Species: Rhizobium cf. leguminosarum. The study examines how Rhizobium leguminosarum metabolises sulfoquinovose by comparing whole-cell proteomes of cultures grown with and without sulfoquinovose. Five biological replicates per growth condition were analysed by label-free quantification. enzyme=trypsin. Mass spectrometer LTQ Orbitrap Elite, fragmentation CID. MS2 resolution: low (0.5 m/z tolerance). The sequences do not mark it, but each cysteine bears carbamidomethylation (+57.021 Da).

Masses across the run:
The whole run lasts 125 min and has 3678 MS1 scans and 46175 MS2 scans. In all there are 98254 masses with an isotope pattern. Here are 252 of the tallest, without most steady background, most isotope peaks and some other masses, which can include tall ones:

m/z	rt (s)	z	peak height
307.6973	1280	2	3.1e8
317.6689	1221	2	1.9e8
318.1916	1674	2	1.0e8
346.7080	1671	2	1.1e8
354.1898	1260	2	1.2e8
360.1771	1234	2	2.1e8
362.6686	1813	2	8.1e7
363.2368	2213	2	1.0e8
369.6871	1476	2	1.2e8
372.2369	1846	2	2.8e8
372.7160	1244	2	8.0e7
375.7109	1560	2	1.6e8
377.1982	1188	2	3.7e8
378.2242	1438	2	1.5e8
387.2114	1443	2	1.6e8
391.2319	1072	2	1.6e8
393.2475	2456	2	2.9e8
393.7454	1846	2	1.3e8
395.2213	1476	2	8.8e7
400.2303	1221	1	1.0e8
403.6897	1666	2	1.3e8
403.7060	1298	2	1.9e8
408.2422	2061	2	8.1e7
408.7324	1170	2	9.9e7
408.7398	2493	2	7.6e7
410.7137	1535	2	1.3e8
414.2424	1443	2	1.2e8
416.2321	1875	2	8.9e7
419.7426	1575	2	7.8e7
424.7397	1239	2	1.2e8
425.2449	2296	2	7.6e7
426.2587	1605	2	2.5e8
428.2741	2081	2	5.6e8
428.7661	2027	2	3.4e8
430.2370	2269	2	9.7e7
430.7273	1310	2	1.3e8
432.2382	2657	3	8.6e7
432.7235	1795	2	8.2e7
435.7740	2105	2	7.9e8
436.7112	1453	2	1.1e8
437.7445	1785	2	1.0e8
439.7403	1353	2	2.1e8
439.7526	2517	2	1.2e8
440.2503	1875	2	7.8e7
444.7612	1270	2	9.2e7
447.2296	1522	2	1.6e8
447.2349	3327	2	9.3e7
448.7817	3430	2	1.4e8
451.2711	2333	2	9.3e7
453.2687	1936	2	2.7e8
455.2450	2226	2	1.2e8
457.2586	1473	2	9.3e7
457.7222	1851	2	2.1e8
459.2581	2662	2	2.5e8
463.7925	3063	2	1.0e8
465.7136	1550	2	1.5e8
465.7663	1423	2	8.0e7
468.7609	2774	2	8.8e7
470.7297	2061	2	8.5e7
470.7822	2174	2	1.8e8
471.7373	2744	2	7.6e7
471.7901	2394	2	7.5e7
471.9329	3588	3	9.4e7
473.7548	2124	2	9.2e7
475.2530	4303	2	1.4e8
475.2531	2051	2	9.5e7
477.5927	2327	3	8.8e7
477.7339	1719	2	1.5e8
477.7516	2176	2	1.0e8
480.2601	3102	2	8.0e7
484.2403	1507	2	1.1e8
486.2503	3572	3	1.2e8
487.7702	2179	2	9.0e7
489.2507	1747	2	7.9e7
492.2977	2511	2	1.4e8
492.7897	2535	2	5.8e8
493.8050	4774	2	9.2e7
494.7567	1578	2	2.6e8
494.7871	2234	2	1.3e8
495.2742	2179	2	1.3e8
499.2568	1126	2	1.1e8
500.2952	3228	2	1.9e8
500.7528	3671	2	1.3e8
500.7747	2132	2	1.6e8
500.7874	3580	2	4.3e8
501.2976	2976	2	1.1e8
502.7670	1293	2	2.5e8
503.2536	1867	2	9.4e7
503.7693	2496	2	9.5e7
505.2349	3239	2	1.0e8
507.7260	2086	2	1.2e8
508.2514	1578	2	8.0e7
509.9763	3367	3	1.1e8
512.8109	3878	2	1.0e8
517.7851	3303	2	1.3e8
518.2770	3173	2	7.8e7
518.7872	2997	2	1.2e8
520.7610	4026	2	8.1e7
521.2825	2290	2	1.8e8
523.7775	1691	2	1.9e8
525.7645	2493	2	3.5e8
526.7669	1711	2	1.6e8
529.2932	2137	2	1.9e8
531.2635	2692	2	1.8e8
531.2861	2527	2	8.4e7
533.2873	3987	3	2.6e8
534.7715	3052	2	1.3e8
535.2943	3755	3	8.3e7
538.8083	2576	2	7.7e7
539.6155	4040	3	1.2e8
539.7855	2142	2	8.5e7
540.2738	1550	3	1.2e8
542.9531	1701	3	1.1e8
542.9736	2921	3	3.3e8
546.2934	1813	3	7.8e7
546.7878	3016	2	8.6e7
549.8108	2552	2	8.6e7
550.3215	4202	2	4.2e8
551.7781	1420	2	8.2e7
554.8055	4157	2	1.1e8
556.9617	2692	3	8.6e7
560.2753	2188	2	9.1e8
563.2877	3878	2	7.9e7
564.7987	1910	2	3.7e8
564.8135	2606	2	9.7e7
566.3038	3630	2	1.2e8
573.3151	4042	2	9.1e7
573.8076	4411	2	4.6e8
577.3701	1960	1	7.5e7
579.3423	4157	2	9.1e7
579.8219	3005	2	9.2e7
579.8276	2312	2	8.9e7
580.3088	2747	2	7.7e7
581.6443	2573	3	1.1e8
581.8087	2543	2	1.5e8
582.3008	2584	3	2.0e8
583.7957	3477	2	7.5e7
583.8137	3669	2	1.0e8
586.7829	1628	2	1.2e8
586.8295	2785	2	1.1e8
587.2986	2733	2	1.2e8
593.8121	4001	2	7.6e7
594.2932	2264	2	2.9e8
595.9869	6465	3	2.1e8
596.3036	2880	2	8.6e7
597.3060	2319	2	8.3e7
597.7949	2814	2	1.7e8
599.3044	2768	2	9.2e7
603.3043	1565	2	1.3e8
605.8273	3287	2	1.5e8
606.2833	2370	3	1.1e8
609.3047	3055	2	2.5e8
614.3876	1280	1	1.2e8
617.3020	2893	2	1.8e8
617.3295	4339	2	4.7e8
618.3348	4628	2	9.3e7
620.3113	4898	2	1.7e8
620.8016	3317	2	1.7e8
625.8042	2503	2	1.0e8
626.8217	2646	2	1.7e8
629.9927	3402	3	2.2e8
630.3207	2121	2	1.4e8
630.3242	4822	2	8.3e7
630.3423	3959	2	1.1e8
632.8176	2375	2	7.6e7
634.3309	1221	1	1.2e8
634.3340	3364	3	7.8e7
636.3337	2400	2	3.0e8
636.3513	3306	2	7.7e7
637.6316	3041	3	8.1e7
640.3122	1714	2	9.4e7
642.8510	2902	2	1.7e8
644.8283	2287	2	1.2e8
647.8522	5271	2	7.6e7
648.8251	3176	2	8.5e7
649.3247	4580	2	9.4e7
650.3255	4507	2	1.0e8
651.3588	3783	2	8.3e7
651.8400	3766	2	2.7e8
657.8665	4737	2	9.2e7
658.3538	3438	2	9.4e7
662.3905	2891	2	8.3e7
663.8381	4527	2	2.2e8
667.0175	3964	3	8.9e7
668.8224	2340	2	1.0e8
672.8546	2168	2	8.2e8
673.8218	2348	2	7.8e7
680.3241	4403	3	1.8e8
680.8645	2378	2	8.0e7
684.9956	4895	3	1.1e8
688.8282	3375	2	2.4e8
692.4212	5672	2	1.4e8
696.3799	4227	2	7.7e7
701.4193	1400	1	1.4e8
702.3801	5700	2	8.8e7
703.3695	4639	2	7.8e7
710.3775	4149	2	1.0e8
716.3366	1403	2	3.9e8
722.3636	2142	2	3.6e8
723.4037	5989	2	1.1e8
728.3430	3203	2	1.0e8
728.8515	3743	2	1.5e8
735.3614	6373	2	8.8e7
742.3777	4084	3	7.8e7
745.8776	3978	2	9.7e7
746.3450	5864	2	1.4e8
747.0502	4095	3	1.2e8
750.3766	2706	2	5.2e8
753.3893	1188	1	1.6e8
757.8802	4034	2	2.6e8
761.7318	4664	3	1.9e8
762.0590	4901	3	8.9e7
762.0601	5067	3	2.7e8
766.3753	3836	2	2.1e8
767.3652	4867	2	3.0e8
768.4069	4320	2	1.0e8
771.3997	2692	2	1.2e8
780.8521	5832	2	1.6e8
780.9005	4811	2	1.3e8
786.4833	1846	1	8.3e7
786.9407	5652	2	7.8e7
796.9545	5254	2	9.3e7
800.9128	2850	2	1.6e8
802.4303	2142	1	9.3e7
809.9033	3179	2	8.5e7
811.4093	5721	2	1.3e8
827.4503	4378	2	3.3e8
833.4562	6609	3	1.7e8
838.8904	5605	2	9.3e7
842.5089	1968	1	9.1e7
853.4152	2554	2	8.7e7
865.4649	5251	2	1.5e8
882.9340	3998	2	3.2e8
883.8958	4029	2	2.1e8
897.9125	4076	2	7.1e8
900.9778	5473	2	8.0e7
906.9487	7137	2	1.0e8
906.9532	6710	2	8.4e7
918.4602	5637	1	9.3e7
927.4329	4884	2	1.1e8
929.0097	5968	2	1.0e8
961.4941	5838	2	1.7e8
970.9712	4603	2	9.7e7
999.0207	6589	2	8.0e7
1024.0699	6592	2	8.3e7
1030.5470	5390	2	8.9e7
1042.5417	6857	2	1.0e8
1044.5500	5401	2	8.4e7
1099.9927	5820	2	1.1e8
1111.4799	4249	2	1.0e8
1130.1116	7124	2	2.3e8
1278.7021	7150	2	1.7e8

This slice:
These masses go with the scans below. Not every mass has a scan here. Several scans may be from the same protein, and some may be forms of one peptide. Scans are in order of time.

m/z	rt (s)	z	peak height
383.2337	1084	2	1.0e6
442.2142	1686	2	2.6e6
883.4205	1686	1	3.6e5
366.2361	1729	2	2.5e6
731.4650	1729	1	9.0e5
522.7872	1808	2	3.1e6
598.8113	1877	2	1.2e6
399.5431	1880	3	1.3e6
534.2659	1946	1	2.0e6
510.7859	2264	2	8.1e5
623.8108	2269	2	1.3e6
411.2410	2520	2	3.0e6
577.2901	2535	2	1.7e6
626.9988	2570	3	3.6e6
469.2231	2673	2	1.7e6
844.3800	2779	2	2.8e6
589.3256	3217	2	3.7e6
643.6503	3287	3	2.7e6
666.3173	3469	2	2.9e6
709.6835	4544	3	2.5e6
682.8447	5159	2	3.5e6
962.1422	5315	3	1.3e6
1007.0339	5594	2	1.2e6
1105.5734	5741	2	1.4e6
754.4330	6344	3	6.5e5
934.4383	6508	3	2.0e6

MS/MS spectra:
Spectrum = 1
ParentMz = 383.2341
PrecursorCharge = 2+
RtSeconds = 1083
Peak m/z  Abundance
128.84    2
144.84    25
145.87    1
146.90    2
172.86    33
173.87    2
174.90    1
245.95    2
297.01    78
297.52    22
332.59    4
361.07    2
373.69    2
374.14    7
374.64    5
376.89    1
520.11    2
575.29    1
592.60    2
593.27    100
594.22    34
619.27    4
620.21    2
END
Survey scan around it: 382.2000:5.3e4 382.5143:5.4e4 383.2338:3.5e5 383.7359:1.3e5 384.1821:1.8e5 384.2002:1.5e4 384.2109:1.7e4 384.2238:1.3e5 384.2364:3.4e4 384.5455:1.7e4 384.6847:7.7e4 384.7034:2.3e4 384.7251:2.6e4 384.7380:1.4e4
Matched peaks:
593.27 y5
297.01 y5++
332.59 y6++
172.86 b2
619.27 b6
144.84 a2
374.14 prec-H2O++
594.22 y5 iso1
620.21 b6 iso1
Sequences that fit: {"TAPHIVK": "almost certain"}
Protein: 3-deoxy-manno-octulosonate cytidylyltransferase (kdsB, A0A179BIY0, Rhizobium leguminosarum)

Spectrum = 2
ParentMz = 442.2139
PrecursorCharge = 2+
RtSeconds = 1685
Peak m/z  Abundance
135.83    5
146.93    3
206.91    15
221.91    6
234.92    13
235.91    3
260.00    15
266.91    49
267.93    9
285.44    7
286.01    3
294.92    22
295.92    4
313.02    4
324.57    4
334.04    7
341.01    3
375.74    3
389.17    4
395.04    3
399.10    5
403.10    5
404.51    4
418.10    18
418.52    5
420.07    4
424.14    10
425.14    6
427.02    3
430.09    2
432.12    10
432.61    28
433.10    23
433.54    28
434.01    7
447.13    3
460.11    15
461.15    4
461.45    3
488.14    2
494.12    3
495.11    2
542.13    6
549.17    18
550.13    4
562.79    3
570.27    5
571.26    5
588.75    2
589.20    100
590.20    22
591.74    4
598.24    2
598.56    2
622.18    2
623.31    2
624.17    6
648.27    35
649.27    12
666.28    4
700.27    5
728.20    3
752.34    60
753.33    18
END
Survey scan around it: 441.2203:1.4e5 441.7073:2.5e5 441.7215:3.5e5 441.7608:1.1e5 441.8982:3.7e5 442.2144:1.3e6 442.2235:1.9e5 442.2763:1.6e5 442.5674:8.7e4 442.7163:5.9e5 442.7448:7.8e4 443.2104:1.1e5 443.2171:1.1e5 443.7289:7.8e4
Matched peaks:
146.93 y1
260.00 y2
389.17 y3
460.11 y4
589.20 y5
752.34 y6
294.92 b2
424.14 b3
624.17 b5
571.26 y5-H2O
266.91 a2
433.10 prec-H2O++
135.83 imm. Y
461.15 y4 iso1
590.20 y5 iso1
753.33 y6 iso1
Sequences that fit: {"MYEAELK": "almost certain"}
Protein: Peptide chain release factor 2 (prfB, A0A444I3V7, Rhizobium leguminosarum)

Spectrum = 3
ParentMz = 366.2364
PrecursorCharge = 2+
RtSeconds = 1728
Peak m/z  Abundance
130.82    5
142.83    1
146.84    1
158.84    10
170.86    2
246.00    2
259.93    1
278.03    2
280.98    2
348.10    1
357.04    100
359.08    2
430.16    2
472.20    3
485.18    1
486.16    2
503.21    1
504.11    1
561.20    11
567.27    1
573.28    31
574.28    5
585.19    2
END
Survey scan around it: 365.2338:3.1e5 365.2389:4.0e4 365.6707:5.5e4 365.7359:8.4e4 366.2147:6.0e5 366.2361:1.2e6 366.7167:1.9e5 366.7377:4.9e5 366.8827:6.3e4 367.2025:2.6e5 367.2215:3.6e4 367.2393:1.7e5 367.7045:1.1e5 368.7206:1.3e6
Matched peaks:
246.00 y2
359.08 y3
472.20 y4
573.28 y5
158.84 b2
486.16 b5
585.19 b6
130.82 a2
357.04 prec-H2O++
574.28 y5 iso1
Sequences that fit: {"SATLLVK": "almost certain"}
Protein: Peptide chain release factor 2 (prfB, A0A444I3V7, Rhizobium leguminosarum)

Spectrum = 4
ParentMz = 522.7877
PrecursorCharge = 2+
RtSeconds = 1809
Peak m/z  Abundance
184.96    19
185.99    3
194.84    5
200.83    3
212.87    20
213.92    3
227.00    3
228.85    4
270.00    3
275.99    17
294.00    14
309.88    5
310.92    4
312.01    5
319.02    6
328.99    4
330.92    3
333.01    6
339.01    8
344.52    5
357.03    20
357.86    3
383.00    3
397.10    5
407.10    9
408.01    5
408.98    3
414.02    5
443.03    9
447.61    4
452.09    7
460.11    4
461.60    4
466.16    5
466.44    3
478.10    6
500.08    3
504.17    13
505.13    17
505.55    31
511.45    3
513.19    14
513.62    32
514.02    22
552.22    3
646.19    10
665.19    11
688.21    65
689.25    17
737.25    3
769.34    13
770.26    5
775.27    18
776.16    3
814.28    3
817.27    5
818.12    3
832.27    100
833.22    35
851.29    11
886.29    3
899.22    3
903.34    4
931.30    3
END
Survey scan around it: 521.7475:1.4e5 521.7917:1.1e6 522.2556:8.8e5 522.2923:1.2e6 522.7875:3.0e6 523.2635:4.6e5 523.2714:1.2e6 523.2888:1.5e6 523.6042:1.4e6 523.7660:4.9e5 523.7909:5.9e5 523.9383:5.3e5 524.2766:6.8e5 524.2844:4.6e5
Matched peaks:
275.99 y2
478.10 y4
688.21 y6
344.52 y6++
775.27 y7
832.27 y8
931.30 y9
466.16 y9++
270.00 b3
357.03 b4
769.34 b8
460.11 y4-H2O
814.28 y8-H2O
339.01 b4-H2O
184.96 a2
328.99 a4
513.62 prec-H2O++
357.86 b4 iso1
689.25 y6 iso1
770.26 b8 iso1
776.16 y7 iso1
833.22 y8 iso1
Sequences that fit: {"IVGSPISDTR": "almost certain"}
Protein: 3-deoxy-manno-octulosonate cytidylyltransferase (kdsB, A0A179BIY0, Rhizobium leguminosarum)

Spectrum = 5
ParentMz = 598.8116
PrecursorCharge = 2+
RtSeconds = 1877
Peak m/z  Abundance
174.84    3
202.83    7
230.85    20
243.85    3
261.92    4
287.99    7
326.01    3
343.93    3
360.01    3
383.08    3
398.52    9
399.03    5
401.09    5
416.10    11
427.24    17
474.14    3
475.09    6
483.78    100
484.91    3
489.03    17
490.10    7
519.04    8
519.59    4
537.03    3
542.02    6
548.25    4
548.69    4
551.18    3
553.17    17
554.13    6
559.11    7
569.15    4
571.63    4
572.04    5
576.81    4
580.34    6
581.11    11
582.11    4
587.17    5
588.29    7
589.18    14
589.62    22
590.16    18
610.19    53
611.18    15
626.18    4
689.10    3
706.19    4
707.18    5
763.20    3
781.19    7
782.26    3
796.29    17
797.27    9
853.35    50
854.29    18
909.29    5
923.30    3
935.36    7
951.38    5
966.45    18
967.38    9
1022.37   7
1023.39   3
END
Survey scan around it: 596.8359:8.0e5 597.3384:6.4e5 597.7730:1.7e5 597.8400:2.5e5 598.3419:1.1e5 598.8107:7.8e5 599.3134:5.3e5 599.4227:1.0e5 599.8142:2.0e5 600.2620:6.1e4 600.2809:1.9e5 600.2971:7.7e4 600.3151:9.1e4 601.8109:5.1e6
Matched peaks:
174.84 y1
287.99 y2
416.10 y3
553.17 y4
610.19 y5
796.29 y6
398.52 y6++
853.35 y7
427.24 y7++
966.45 y8
483.78 y8++
548.25 y9++
230.85 b2
401.09 b4
587.17 b5
781.19 b7
909.29 b8
1022.37 b9
326.01 b3-H2O
383.08 b4-H2O
569.15 b5-H2O
626.18 b6-H2O
763.20 b7-H2O
559.11 a5
589.62 prec-H2O++
554.13 y4 iso1
611.18 y5 iso1
782.26 b7 iso1
797.27 y6 iso1
854.29 y7 iso1
967.38 y8 iso1
1023.39 b9 iso1
Sequences that fit: {"TEIGWGHQIR": "almost certain"}
Protein: Peptide chain release factor 2 (prfB, A0A444I3V7, Rhizobium leguminosarum)

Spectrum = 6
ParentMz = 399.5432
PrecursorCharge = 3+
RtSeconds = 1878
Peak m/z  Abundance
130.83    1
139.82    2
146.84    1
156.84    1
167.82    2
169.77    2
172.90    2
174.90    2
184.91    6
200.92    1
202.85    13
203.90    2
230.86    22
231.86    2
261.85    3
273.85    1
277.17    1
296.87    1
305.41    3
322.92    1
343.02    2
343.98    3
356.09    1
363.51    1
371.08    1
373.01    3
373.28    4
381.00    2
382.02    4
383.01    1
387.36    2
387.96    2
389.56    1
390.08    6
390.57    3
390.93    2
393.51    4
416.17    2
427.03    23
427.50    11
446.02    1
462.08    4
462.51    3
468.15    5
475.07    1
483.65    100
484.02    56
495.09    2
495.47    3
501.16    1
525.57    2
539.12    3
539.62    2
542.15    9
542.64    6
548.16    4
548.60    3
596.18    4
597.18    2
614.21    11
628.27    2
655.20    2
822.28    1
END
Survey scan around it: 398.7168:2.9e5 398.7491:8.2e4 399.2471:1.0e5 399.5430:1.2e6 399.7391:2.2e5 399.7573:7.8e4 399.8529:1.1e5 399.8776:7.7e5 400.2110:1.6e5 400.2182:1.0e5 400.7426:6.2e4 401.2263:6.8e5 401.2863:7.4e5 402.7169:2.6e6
Same neutral mass as scan 5, in a different charge state and at about the same time. Recurring here: scan 5's b2, y7++ and y8++.
Matched peaks:
427.03 y7++
483.65 y8++
230.86 b2
202.85 a2
Sequences that fit: {"TEIGWGHQIR": "almost certain"}
Protein: Peptide chain release factor 2 (prfB, A0A444I3V7, Rhizobium leguminosarum)

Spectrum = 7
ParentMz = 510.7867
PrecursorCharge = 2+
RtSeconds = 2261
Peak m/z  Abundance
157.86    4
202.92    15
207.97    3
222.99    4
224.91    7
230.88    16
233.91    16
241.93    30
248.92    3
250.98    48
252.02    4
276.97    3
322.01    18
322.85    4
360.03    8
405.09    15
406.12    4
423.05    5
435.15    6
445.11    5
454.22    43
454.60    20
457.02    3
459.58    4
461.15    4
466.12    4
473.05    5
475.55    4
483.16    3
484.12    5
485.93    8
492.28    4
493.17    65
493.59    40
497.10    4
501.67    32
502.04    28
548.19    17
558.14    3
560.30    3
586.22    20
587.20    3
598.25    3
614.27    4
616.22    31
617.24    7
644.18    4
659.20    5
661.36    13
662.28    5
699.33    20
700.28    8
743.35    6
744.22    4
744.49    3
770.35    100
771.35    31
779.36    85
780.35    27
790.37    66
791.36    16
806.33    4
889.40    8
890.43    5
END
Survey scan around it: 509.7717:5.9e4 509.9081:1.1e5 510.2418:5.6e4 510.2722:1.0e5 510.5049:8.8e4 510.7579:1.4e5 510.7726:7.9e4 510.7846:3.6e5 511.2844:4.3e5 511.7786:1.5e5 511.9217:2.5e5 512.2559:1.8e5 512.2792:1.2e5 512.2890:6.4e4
Matched peaks:
423.05 y3
586.22 y4
699.33 y5
770.35 y6
454.22 y7++
250.98 b2
322.01 b3
435.15 b4
598.25 b5
405.09 y3-H2O
889.40 y7-H2O
222.99 a2
501.67 prec-H2O++
587.20 y4 iso1
700.28 y5 iso1
771.35 y6 iso1
Sequences that fit: {"LHALYFTR": "about even"}
Protein: 3-deoxy-manno-octulosonate cytidylyltransferase (kdsB, A0A179BIY0, Rhizobium leguminosarum), if the peptide is right

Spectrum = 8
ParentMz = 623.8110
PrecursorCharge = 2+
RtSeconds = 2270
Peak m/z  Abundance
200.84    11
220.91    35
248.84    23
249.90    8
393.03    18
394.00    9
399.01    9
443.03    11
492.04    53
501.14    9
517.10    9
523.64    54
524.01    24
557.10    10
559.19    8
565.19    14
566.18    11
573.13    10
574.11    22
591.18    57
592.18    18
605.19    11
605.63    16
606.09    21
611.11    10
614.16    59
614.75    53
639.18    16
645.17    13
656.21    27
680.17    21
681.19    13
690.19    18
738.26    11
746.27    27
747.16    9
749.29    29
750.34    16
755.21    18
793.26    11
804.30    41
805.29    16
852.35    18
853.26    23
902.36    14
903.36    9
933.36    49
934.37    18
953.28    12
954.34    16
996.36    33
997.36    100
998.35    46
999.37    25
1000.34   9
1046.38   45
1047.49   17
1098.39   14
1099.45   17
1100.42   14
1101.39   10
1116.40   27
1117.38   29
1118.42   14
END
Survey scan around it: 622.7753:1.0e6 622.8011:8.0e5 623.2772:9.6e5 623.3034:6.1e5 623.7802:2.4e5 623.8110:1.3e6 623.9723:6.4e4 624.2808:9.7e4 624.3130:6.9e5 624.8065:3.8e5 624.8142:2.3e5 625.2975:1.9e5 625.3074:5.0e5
Matched peaks:
492.04 y4
591.18 y5
690.19 y6
804.30 y7
933.36 y8
1046.38 y9
523.64 y9++
200.84 b2
443.03 b4
557.10 b5
656.21 b6
755.21 b7
639.18 b6-NH3
738.26 b7-NH3
852.35 b8-H2O
853.26 b8-NH3
614.75 prec-H2O++
592.18 y5 iso1
805.29 y7 iso1
934.37 y8 iso1
1047.49 y9 iso1
Sequences that fit: {"AEIENVVDETK": "almost certain"}
Protein: Peptide chain release factor 2 (prfB, A0A444I3V7, Rhizobium leguminosarum)

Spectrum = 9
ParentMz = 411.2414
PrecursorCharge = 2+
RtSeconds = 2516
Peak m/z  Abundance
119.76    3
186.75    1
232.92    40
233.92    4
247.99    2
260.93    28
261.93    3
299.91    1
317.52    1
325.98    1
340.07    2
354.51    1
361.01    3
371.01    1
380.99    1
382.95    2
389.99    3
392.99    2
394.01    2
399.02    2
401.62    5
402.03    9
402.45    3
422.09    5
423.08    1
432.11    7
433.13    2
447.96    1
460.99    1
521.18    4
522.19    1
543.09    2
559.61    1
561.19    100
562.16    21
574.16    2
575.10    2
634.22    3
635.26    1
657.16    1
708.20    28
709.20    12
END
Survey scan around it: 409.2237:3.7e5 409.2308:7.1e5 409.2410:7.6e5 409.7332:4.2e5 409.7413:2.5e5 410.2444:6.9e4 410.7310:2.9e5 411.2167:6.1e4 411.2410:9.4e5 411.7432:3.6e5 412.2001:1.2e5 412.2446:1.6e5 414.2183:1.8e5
Matched peaks:
361.01 y3
432.11 y4
561.19 y5
708.20 y6
260.93 b2
389.99 b3
543.09 y5-H2O
232.92 a2
402.03 prec-H2O++
562.16 y5 iso1
709.20 y6 iso1
Sequences that fit: {"IFEALTK": "highly likely"}
Protein: 3-deoxy-manno-octulosonate cytidylyltransferase (kdsB, A0A179BIY0, Rhizobium leguminosarum)

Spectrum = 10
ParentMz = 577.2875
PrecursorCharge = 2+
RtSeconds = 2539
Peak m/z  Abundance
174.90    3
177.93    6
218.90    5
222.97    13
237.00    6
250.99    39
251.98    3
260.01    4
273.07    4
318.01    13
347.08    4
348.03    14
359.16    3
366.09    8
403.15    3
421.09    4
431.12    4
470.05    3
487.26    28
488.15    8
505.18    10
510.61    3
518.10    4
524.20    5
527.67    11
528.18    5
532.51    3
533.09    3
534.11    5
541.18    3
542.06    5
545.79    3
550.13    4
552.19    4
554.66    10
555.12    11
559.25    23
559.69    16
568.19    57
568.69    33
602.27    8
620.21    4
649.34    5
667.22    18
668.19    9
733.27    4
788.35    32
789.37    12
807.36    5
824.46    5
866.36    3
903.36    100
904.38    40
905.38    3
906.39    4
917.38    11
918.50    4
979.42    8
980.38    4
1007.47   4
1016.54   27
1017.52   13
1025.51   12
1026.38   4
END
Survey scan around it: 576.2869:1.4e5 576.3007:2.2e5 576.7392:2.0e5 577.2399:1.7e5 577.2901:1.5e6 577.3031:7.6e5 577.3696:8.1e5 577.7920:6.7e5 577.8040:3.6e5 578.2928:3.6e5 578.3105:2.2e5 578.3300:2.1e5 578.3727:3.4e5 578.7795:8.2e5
Matched peaks:
359.16 y3
487.26 y4
602.27 y5
788.35 y6
903.36 y7
1016.54 y8
250.99 b2
366.09 b3
552.19 b4
667.22 b5
866.36 b7
979.42 b8
348.03 b3-H2O
534.11 b4-H2O
222.97 a2
524.20 a4
568.19 prec-H2O++
488.15 y4 iso1
668.19 b5 iso1
789.37 y6 iso1
904.38 y7 iso1
980.38 b8 iso1
1017.52 y8 iso1
Sequences that fit: {"HLDWDQAIR": "almost certain"}
Protein: Peptide chain release factor 2 (prfB, A0A444I3V7, Rhizobium leguminosarum)

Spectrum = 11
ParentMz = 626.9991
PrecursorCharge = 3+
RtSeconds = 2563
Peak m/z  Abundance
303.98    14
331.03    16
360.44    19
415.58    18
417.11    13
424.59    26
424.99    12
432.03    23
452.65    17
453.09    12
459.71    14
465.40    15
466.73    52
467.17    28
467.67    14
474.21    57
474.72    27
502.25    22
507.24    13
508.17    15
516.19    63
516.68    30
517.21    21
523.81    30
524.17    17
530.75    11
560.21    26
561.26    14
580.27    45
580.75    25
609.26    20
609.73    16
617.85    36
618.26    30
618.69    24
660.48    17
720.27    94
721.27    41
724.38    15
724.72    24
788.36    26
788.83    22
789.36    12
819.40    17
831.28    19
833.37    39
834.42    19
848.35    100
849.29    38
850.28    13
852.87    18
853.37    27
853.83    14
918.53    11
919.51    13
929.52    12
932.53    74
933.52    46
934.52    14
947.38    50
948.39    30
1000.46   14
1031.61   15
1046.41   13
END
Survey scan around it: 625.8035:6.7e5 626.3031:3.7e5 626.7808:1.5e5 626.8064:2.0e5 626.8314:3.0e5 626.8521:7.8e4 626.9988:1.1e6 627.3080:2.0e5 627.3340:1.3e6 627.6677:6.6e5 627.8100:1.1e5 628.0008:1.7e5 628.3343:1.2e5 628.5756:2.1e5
Matched peaks:
303.98 y2
432.03 y3
560.21 y4
720.27 y5
848.35 y6
424.59 y6++
947.38 y7
474.21 y7++
1046.41 y8
523.81 y8++
609.26 y10++
417.11 b8++
932.53 b9
466.73 b9++
1031.61 b10
516.19 b10++
660.48 b12++
724.38 b13++
788.36 b14++
853.37 b15++
831.28 y6-NH3
580.27 y9++ or b11++
833.37 b8 or y14++
721.27 y5 iso1
849.29 y6 iso1
933.52 b9 iso1
948.39 y7 iso1
Sequences that fit: {"ITHIPTGIVVQCQQER": "almost certain"}
Protein: Peptide chain release factor 2 (prfB, A0A444I3V7, Rhizobium leguminosarum)

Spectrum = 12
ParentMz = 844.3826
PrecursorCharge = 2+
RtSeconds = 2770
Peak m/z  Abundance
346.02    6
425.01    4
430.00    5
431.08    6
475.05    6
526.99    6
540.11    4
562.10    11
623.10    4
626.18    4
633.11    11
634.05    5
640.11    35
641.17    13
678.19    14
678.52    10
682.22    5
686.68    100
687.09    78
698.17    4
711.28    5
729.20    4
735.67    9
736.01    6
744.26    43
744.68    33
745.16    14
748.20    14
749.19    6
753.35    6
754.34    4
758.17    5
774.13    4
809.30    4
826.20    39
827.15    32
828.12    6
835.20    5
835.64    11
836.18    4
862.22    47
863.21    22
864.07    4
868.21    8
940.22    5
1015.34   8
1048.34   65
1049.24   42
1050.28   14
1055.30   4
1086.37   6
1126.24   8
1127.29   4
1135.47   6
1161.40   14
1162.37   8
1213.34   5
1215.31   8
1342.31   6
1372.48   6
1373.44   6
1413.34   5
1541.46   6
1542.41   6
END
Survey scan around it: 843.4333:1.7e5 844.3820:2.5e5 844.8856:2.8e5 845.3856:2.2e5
Matched peaks:
346.02 y3
475.05 y4
562.10 y5
633.11 y6
748.20 y7
862.22 y8
1048.34 y9
1161.40 y10
1372.48 y12
686.68 y12++
744.26 y13++
526.99 b5
640.11 b6
826.20 b7
940.22 b8
1055.30 b9
1126.24 b10
1213.34 b11
1342.31 b12
1413.34 b13
1541.46 b14
623.10 b6-NH3
678.19 y12-H2O++ or y12-NH3++
735.67 y13-H2O++ or y13-NH3++
835.20 prec-H2O++
634.05 y6 iso1
641.17 b6 iso1
749.19 y7 iso1
863.21 y8 iso1
1049.24 y9 iso1
1127.29 b10 iso1
1162.37 y10 iso1
1373.44 y12 iso1
1542.41 b14 iso1
Sequences that fit: {"AEDPNLWNDASEAQK": "almost certain"}
Protein: Peptide chain release factor 2 (prfB, A0A444I3V7, Rhizobium leguminosarum)

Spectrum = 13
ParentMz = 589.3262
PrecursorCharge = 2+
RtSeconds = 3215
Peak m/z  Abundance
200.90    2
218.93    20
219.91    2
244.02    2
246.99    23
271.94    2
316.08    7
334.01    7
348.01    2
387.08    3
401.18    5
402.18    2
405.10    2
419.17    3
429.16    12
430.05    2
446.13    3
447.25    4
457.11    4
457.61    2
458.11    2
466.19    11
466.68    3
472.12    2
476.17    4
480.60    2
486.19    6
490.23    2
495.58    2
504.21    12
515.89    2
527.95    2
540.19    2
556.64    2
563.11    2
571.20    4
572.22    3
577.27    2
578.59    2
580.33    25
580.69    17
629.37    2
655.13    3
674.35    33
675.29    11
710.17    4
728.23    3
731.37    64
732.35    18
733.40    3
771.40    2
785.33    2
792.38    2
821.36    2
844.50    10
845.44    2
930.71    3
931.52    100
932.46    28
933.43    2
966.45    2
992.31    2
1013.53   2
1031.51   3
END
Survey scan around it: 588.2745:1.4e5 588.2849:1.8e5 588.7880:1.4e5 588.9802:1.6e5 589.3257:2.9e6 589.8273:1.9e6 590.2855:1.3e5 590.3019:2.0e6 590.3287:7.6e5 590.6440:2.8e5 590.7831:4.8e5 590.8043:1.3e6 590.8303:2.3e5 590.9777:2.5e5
Matched peaks:
490.23 y4
674.35 y6
731.37 y7
844.50 y8
931.52 y9
466.19 y9++
515.89 y10++
246.99 b2
334.01 b3
447.25 b4
504.21 b5
1031.51 b10
316.08 b3-H2O
429.16 b4-H2O
486.19 b5-H2O
419.17 a4
580.33 prec-H2O++
430.05 b4-H2O iso1
675.29 y6 iso1
732.35 y7 iso1
845.44 y8 iso1
932.46 y9 iso1
Sequences that fit: {"FVSLGPSTLEK": "almost certain"}
Protein: a variant or close relative of 3-deoxy-manno-octulosonate cytidylyltransferase (kdsB, A0A179BIY0, Rhizobium leguminosarum)

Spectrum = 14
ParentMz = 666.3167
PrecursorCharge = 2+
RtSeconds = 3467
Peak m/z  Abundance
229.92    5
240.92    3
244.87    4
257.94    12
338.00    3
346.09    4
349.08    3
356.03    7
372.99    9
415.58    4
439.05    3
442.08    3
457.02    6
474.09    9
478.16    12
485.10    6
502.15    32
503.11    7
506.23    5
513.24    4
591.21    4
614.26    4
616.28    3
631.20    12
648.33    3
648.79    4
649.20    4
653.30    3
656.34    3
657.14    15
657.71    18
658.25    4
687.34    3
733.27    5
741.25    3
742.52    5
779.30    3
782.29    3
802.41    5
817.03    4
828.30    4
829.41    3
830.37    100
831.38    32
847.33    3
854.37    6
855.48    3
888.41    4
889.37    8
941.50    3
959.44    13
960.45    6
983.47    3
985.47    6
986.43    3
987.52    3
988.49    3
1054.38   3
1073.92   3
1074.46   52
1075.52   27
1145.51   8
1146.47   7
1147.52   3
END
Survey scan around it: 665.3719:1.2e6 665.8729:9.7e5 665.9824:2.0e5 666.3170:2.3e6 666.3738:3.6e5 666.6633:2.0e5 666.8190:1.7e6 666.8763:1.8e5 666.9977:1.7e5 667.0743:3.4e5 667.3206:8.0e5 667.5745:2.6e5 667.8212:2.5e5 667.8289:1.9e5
Matched peaks:
349.08 y3
478.16 y4
591.21 y5
733.27 y7
830.37 y8
959.44 y9
1074.46 y10
1145.51 y11
257.94 b2
372.99 b3
502.15 b4
741.25 b7
854.37 b8
983.47 b9
1054.38 b10
941.50 y9-H2O
474.09 a4
657.14 prec-H2O++
503.11 b4 iso1
831.38 y8 iso1
855.48 b8 iso1
960.45 y9 iso1
1075.52 y10 iso1
Sequences that fit: {"WADEPAAIEAMK": "almost certain"}
Protein: Glutathione S-transferase (A4A59_36370, A0A154IQW3, Rhizobium leguminosarum)

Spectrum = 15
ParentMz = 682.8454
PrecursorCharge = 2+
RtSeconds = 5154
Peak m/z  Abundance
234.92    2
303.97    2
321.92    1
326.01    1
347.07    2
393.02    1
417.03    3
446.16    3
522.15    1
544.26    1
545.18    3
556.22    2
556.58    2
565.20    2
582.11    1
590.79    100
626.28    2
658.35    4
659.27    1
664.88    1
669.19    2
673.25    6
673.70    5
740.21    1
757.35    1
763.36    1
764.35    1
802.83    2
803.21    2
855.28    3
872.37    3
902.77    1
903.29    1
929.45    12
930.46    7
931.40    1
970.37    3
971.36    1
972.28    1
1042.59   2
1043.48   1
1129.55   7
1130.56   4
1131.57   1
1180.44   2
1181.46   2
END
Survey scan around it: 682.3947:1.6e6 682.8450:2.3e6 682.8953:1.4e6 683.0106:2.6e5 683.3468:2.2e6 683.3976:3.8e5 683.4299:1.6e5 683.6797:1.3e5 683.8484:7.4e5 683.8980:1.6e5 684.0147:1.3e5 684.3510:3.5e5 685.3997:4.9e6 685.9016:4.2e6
Matched peaks:
855.28 y7
970.37 y8
1180.44 y10
590.79 y10++
673.70 prec-H2O++
971.36 y8 iso1
Sequences that fit: {"LAPLDDAFEFAR": "almost certain"}
Protein: Glutathione S-transferase (A4A59_36370, A0A154IQW3, Rhizobium leguminosarum)

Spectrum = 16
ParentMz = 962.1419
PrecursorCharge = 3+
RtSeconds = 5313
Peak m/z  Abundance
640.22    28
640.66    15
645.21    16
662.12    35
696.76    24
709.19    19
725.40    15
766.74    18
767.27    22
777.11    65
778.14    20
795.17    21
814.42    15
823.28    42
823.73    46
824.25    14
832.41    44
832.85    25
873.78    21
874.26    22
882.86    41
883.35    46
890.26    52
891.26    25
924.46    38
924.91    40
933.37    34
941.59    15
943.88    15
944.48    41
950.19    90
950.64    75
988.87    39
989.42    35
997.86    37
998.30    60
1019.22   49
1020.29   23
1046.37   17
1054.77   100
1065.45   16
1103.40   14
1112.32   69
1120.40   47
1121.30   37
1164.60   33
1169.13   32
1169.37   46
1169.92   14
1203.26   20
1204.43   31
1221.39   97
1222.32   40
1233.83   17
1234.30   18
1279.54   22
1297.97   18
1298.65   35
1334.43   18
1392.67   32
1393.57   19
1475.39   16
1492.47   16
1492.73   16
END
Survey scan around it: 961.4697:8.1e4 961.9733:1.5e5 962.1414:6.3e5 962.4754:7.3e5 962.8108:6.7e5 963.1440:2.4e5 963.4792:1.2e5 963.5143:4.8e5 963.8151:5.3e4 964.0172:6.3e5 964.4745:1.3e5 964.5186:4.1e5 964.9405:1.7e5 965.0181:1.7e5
Matched peaks:
662.12 y5
777.11 y6
890.26 y7
1019.22 y8
1120.40 y9
1221.39 y10
1334.43 y11
1492.47 y13
1065.45 b10
1164.60 b11
1279.54 b12
640.22 b12++
1392.67 b13
696.76 b13++
725.40 b14++
832.41 b16++
883.35 b17++
933.37 b18++
998.30 b19++
1054.77 b20++
1112.32 b21++
1169.37 b22++
1233.83 b23++
1297.97 b24++
645.21 y5-NH3
767.27 b15-NH3++ or b15-H2O++
778.14 y6 iso1
891.26 y7 iso1
1020.29 y8 iso1
1121.30 y9 iso1
1222.32 y10 iso1
1393.57 b13 iso1
Sequences that fit: {"AALRPLENEAVDIGTLTTEIDNEEDR": "almost certain"}
Protein: 3-deoxy-manno-octulosonate cytidylyltransferase (kdsB, A0A179BIY0, Rhizobium leguminosarum)

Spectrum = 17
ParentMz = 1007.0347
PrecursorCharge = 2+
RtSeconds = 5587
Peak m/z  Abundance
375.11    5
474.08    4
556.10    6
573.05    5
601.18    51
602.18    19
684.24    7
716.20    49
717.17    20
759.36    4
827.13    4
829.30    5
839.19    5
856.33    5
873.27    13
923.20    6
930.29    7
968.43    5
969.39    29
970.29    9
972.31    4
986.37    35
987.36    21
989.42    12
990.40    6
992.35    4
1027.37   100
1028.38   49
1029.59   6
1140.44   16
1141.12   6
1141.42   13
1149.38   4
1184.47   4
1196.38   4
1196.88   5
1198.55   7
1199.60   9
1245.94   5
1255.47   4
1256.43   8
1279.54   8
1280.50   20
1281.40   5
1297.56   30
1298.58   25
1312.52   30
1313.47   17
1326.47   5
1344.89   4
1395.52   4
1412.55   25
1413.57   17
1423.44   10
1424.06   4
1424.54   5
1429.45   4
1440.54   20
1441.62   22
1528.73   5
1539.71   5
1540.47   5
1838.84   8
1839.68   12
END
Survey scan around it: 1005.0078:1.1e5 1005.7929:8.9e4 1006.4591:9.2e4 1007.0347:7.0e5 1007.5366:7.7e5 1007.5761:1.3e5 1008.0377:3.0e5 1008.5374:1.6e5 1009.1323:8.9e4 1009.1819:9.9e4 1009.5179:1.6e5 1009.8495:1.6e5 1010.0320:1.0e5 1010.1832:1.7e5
Matched peaks:
375.11 y3
601.18 y5
716.20 y6
829.30 y7
930.29 y8
1027.37 y9
1140.44 y10
1255.47 y11
1312.52 y12
1440.54 y13
1539.71 y14
474.08 b4
573.05 b5
873.27 b8
986.37 b9
1184.47 b11
1297.56 b12
1412.55 b13
1838.84 b17
556.10 b5-NH3
684.24 b6-NH3
856.33 b8-NH3
968.43 b9-H2O
969.39 b9-NH3
1279.54 b12-H2O
1280.50 b12-NH3
1395.52 b13-NH3
602.18 y5 iso1
717.17 y6 iso1
970.29 b9-NH3 iso1
987.36 b9 iso1
1028.38 y9 iso1
1281.40 b12-NH3 iso1
1298.58 b12 iso1
1313.47 y12 iso1
1413.57 b13 iso1
1441.62 y13 iso1
Sequences that fit: {"FIVNVQGDLPTIDPETVR": "almost certain"}
Protein: 3-deoxy-manno-octulosonate cytidylyltransferase (kdsB, A0A179BIY0, Rhizobium leguminosarum)

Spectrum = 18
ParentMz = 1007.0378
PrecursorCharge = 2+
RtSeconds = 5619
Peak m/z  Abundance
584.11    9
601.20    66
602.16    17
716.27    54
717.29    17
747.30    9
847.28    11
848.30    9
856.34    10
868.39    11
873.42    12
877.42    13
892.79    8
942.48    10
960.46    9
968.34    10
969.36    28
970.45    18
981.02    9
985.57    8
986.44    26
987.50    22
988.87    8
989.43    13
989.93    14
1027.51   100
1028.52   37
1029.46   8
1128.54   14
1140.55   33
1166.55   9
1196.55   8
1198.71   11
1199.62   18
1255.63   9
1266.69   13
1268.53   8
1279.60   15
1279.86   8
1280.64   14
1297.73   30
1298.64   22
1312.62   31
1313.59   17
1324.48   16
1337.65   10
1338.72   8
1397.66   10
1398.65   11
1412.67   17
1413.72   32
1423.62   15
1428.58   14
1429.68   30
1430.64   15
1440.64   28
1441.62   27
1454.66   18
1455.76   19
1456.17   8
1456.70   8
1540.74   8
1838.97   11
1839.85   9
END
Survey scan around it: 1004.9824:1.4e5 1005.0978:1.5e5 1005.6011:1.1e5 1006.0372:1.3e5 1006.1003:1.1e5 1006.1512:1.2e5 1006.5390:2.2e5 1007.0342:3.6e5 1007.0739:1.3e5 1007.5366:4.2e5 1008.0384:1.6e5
Same precursor as scan 17. The peaks in common include scan 17's b17, y5, y6, y9, y10, y11, y12 and y13.
Matched peaks:
601.20 y5
716.27 y6
1027.51 y9
1140.55 y10
1255.63 y11
1312.62 y12
1440.64 y13
873.42 b8
986.44 b9
1297.73 b12
1412.67 b13
1838.97 b17
1423.62 y13-NH3
856.34 b8-NH3
969.36 b9-NH3
1166.55 b11-H2O
1279.60 b12-H2O
602.16 y5 iso1
717.29 y6 iso1
970.45 b9-NH3 iso1
1028.52 y9 iso1
1298.64 b12 iso1
1313.59 y12 iso1
1441.62 y13 iso1
1839.85 b17 iso1
Sequences that fit: {"FIVNVQGDLPTIDPETVR": "almost certain"}
Protein: 3-deoxy-manno-octulosonate cytidylyltransferase (kdsB, A0A179BIY0, Rhizobium leguminosarum)

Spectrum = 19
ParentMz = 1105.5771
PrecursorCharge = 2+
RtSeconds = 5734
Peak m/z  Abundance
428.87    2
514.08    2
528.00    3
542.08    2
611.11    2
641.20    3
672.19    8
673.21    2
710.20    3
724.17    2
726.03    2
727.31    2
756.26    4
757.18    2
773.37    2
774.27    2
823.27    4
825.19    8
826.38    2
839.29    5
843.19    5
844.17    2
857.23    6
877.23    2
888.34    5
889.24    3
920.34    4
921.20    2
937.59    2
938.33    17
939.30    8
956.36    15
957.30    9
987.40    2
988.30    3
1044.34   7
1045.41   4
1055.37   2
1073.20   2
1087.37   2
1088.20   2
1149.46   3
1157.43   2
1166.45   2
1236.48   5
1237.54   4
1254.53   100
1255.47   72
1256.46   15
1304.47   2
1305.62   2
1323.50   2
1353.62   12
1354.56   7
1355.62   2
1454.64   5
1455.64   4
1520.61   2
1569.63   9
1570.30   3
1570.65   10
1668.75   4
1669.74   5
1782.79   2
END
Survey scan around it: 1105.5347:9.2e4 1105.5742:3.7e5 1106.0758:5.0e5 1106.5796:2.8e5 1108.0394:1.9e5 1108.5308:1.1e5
Matched peaks:
672.19 y6
773.37 y7
888.34 y8
987.40 y9
1044.34 y10
1254.53 y12
1353.62 y13
1454.64 y14
1569.63 y15
1668.75 y16
542.08 b5
641.20 b6
857.23 b8
956.36 b9
1166.45 b11
1236.48 y12-H2O
839.29 b8-H2O
938.33 b9-H2O
1149.46 b11-NH3
1520.61 b15-H2O
673.21 y6 iso1
889.24 y8 iso1
939.30 b9-H2O iso1
957.30 b9 iso1
1045.41 y10 iso1
1255.47 y12 iso1
1354.56 y13 iso1
1455.64 y14 iso1
1669.74 y16 iso1
Sequences that fit: {"IDAEIVDTVPLGVDTPADLEK": "almost certain"}
Protein: 3-deoxy-manno-octulosonate cytidylyltransferase (kdsB, A0A179BIY0, Rhizobium leguminosarum)

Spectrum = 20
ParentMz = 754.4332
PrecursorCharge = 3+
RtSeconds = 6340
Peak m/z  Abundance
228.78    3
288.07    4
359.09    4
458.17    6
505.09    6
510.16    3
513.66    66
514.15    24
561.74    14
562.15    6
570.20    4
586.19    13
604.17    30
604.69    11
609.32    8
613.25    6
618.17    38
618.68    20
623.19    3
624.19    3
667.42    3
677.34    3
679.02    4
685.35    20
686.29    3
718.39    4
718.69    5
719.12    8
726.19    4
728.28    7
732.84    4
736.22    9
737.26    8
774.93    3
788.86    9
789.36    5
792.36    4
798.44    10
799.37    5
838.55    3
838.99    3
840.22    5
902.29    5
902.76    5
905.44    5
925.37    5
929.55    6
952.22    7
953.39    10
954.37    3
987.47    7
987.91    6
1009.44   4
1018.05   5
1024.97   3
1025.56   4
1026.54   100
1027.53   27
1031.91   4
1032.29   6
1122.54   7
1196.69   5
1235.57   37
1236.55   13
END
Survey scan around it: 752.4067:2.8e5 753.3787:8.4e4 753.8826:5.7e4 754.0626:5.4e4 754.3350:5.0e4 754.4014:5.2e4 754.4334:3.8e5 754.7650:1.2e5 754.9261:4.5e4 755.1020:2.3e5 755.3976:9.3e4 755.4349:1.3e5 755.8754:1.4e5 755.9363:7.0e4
Matched peaks:
288.07 y2
359.09 y3
458.17 y4
586.19 y5
685.35 y6
798.44 y7
929.55 y8
1026.54 y9
513.66 y9++
570.20 y10++
1196.69 y11
677.34 b7
792.36 b8
905.44 b9
1122.54 b11
561.74 b11++
1235.57 b12
618.17 b12++
788.86 b15++
838.55 b16++
987.47 b19++
609.32 b12-H2O++
686.29 y6 iso1
799.37 y7 iso1
1027.53 y9 iso1
1236.55 b12 iso1
Sequences that fit: {"LPGKPLADICGLPMIVQVALR": "almost certain"}
Protein: 3-deoxy-manno-octulosonate cytidylyltransferase (kdsB, A0A179BIY0, Rhizobium leguminosarum)

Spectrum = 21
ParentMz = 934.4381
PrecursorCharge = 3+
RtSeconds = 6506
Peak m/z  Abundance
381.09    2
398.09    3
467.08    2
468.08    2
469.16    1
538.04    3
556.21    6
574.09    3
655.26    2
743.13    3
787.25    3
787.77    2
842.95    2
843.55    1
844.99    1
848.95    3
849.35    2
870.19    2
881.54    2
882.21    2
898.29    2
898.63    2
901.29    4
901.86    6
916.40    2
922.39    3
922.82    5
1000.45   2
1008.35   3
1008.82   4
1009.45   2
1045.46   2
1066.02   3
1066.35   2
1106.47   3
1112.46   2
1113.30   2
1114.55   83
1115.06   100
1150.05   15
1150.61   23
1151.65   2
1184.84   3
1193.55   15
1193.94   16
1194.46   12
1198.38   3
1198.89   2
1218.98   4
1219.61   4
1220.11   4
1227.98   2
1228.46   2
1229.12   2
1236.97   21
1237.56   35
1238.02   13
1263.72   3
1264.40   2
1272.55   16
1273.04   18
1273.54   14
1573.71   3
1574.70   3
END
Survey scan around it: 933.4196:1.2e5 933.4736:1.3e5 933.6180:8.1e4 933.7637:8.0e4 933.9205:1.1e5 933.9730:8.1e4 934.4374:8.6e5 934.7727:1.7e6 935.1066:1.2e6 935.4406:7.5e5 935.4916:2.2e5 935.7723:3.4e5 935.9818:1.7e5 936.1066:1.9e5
Matched peaks:
1045.46 y9
1573.71 y14
787.25 y14++
1008.35 y18++
1066.02 y19++
1114.55 y20++
1150.05 y21++
1193.94 y22++
1237.56 y23++
1273.04 y24++
848.95 y24+++
574.09 b7
1000.45 b11
1263.72 y24-H2O++
556.21 b7-H2O
1574.70 y14 iso1
Sequences that fit: {"TGVASSAPDDVLDGDLNEFMEAALAHR": "almost certain"}
Protein: Peptide chain release factor 2 (prfB, A0A444I3V7, Rhizobium leguminosarum)

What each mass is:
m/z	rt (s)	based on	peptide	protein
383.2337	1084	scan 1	TAPHIVK	kdsB
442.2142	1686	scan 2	MYEAELK	prfB
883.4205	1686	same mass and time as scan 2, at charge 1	MYEAELK	prfB
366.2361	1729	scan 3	SATLLVK	prfB
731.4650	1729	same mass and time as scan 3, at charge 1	SATLLVK	prfB
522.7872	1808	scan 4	IVGSPISDTR	kdsB
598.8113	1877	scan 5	TEIGWGHQIR	prfB
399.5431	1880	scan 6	TEIGWGHQIR	prfB
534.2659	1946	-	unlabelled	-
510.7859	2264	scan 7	LHALYFTR (uncertain)	kdsB, if the peptide is right
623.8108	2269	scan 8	AEIENVVDETK	prfB
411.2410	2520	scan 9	IFEALTK	kdsB
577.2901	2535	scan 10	HLDWDQAIR	prfB
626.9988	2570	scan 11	ITHIPTGIVVQCQQER	prfB
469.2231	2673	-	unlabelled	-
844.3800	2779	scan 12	AEDPNLWNDASEAQK	prfB
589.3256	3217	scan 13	FVSLGPSTLEK	a variant or close relative of kdsB
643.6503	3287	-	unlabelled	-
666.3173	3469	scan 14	WADEPAAIEAMK	Glutathione S-transferase (A0A154IQW3)
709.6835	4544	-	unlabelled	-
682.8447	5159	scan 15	LAPLDDAFEFAR	Glutathione S-transferase (A0A154IQW3)
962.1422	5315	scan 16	AALRPLENEAVDIGTLTTEIDNEEDR	kdsB
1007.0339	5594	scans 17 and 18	FIVNVQGDLPTIDPETVR	kdsB
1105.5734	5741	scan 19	IDAEIVDTVPLGVDTPADLEK	kdsB
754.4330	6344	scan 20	LPGKPLADICGLPMIVQVALR	kdsB
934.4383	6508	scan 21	TGVASSAPDDVLDGDLNEFMEAALAHR	prfB

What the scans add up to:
- Scans 1, 4, 9, 13, 16, 17, 18, 19 and 20: 8 peptides of 3-deoxy-manno-octulosonate cytidylyltransferase (kdsB, A0A179BIY0, Rhizobium leguminosarum) or of its close relatives. Scan 7 may belong here too.
- Scans 2, 3, 5, 6, 8, 10, 11, 12 and 21: 8 peptides of Peptide chain release factor 2 (prfB, A0A444I3V7, Rhizobium leguminosarum). These scans cover residues 3-13, 22-30, 39-53, 176-182, 261-276, 293-299, 313-322 and 337-363 of its 376 residues.
- Scans 14 and 15: 2 peptides of Glutathione S-transferase (A4A59_36370, A0A154IQW3, Rhizobium leguminosarum). These scans cover residues 81-92 and 117-128 of its 206 residues.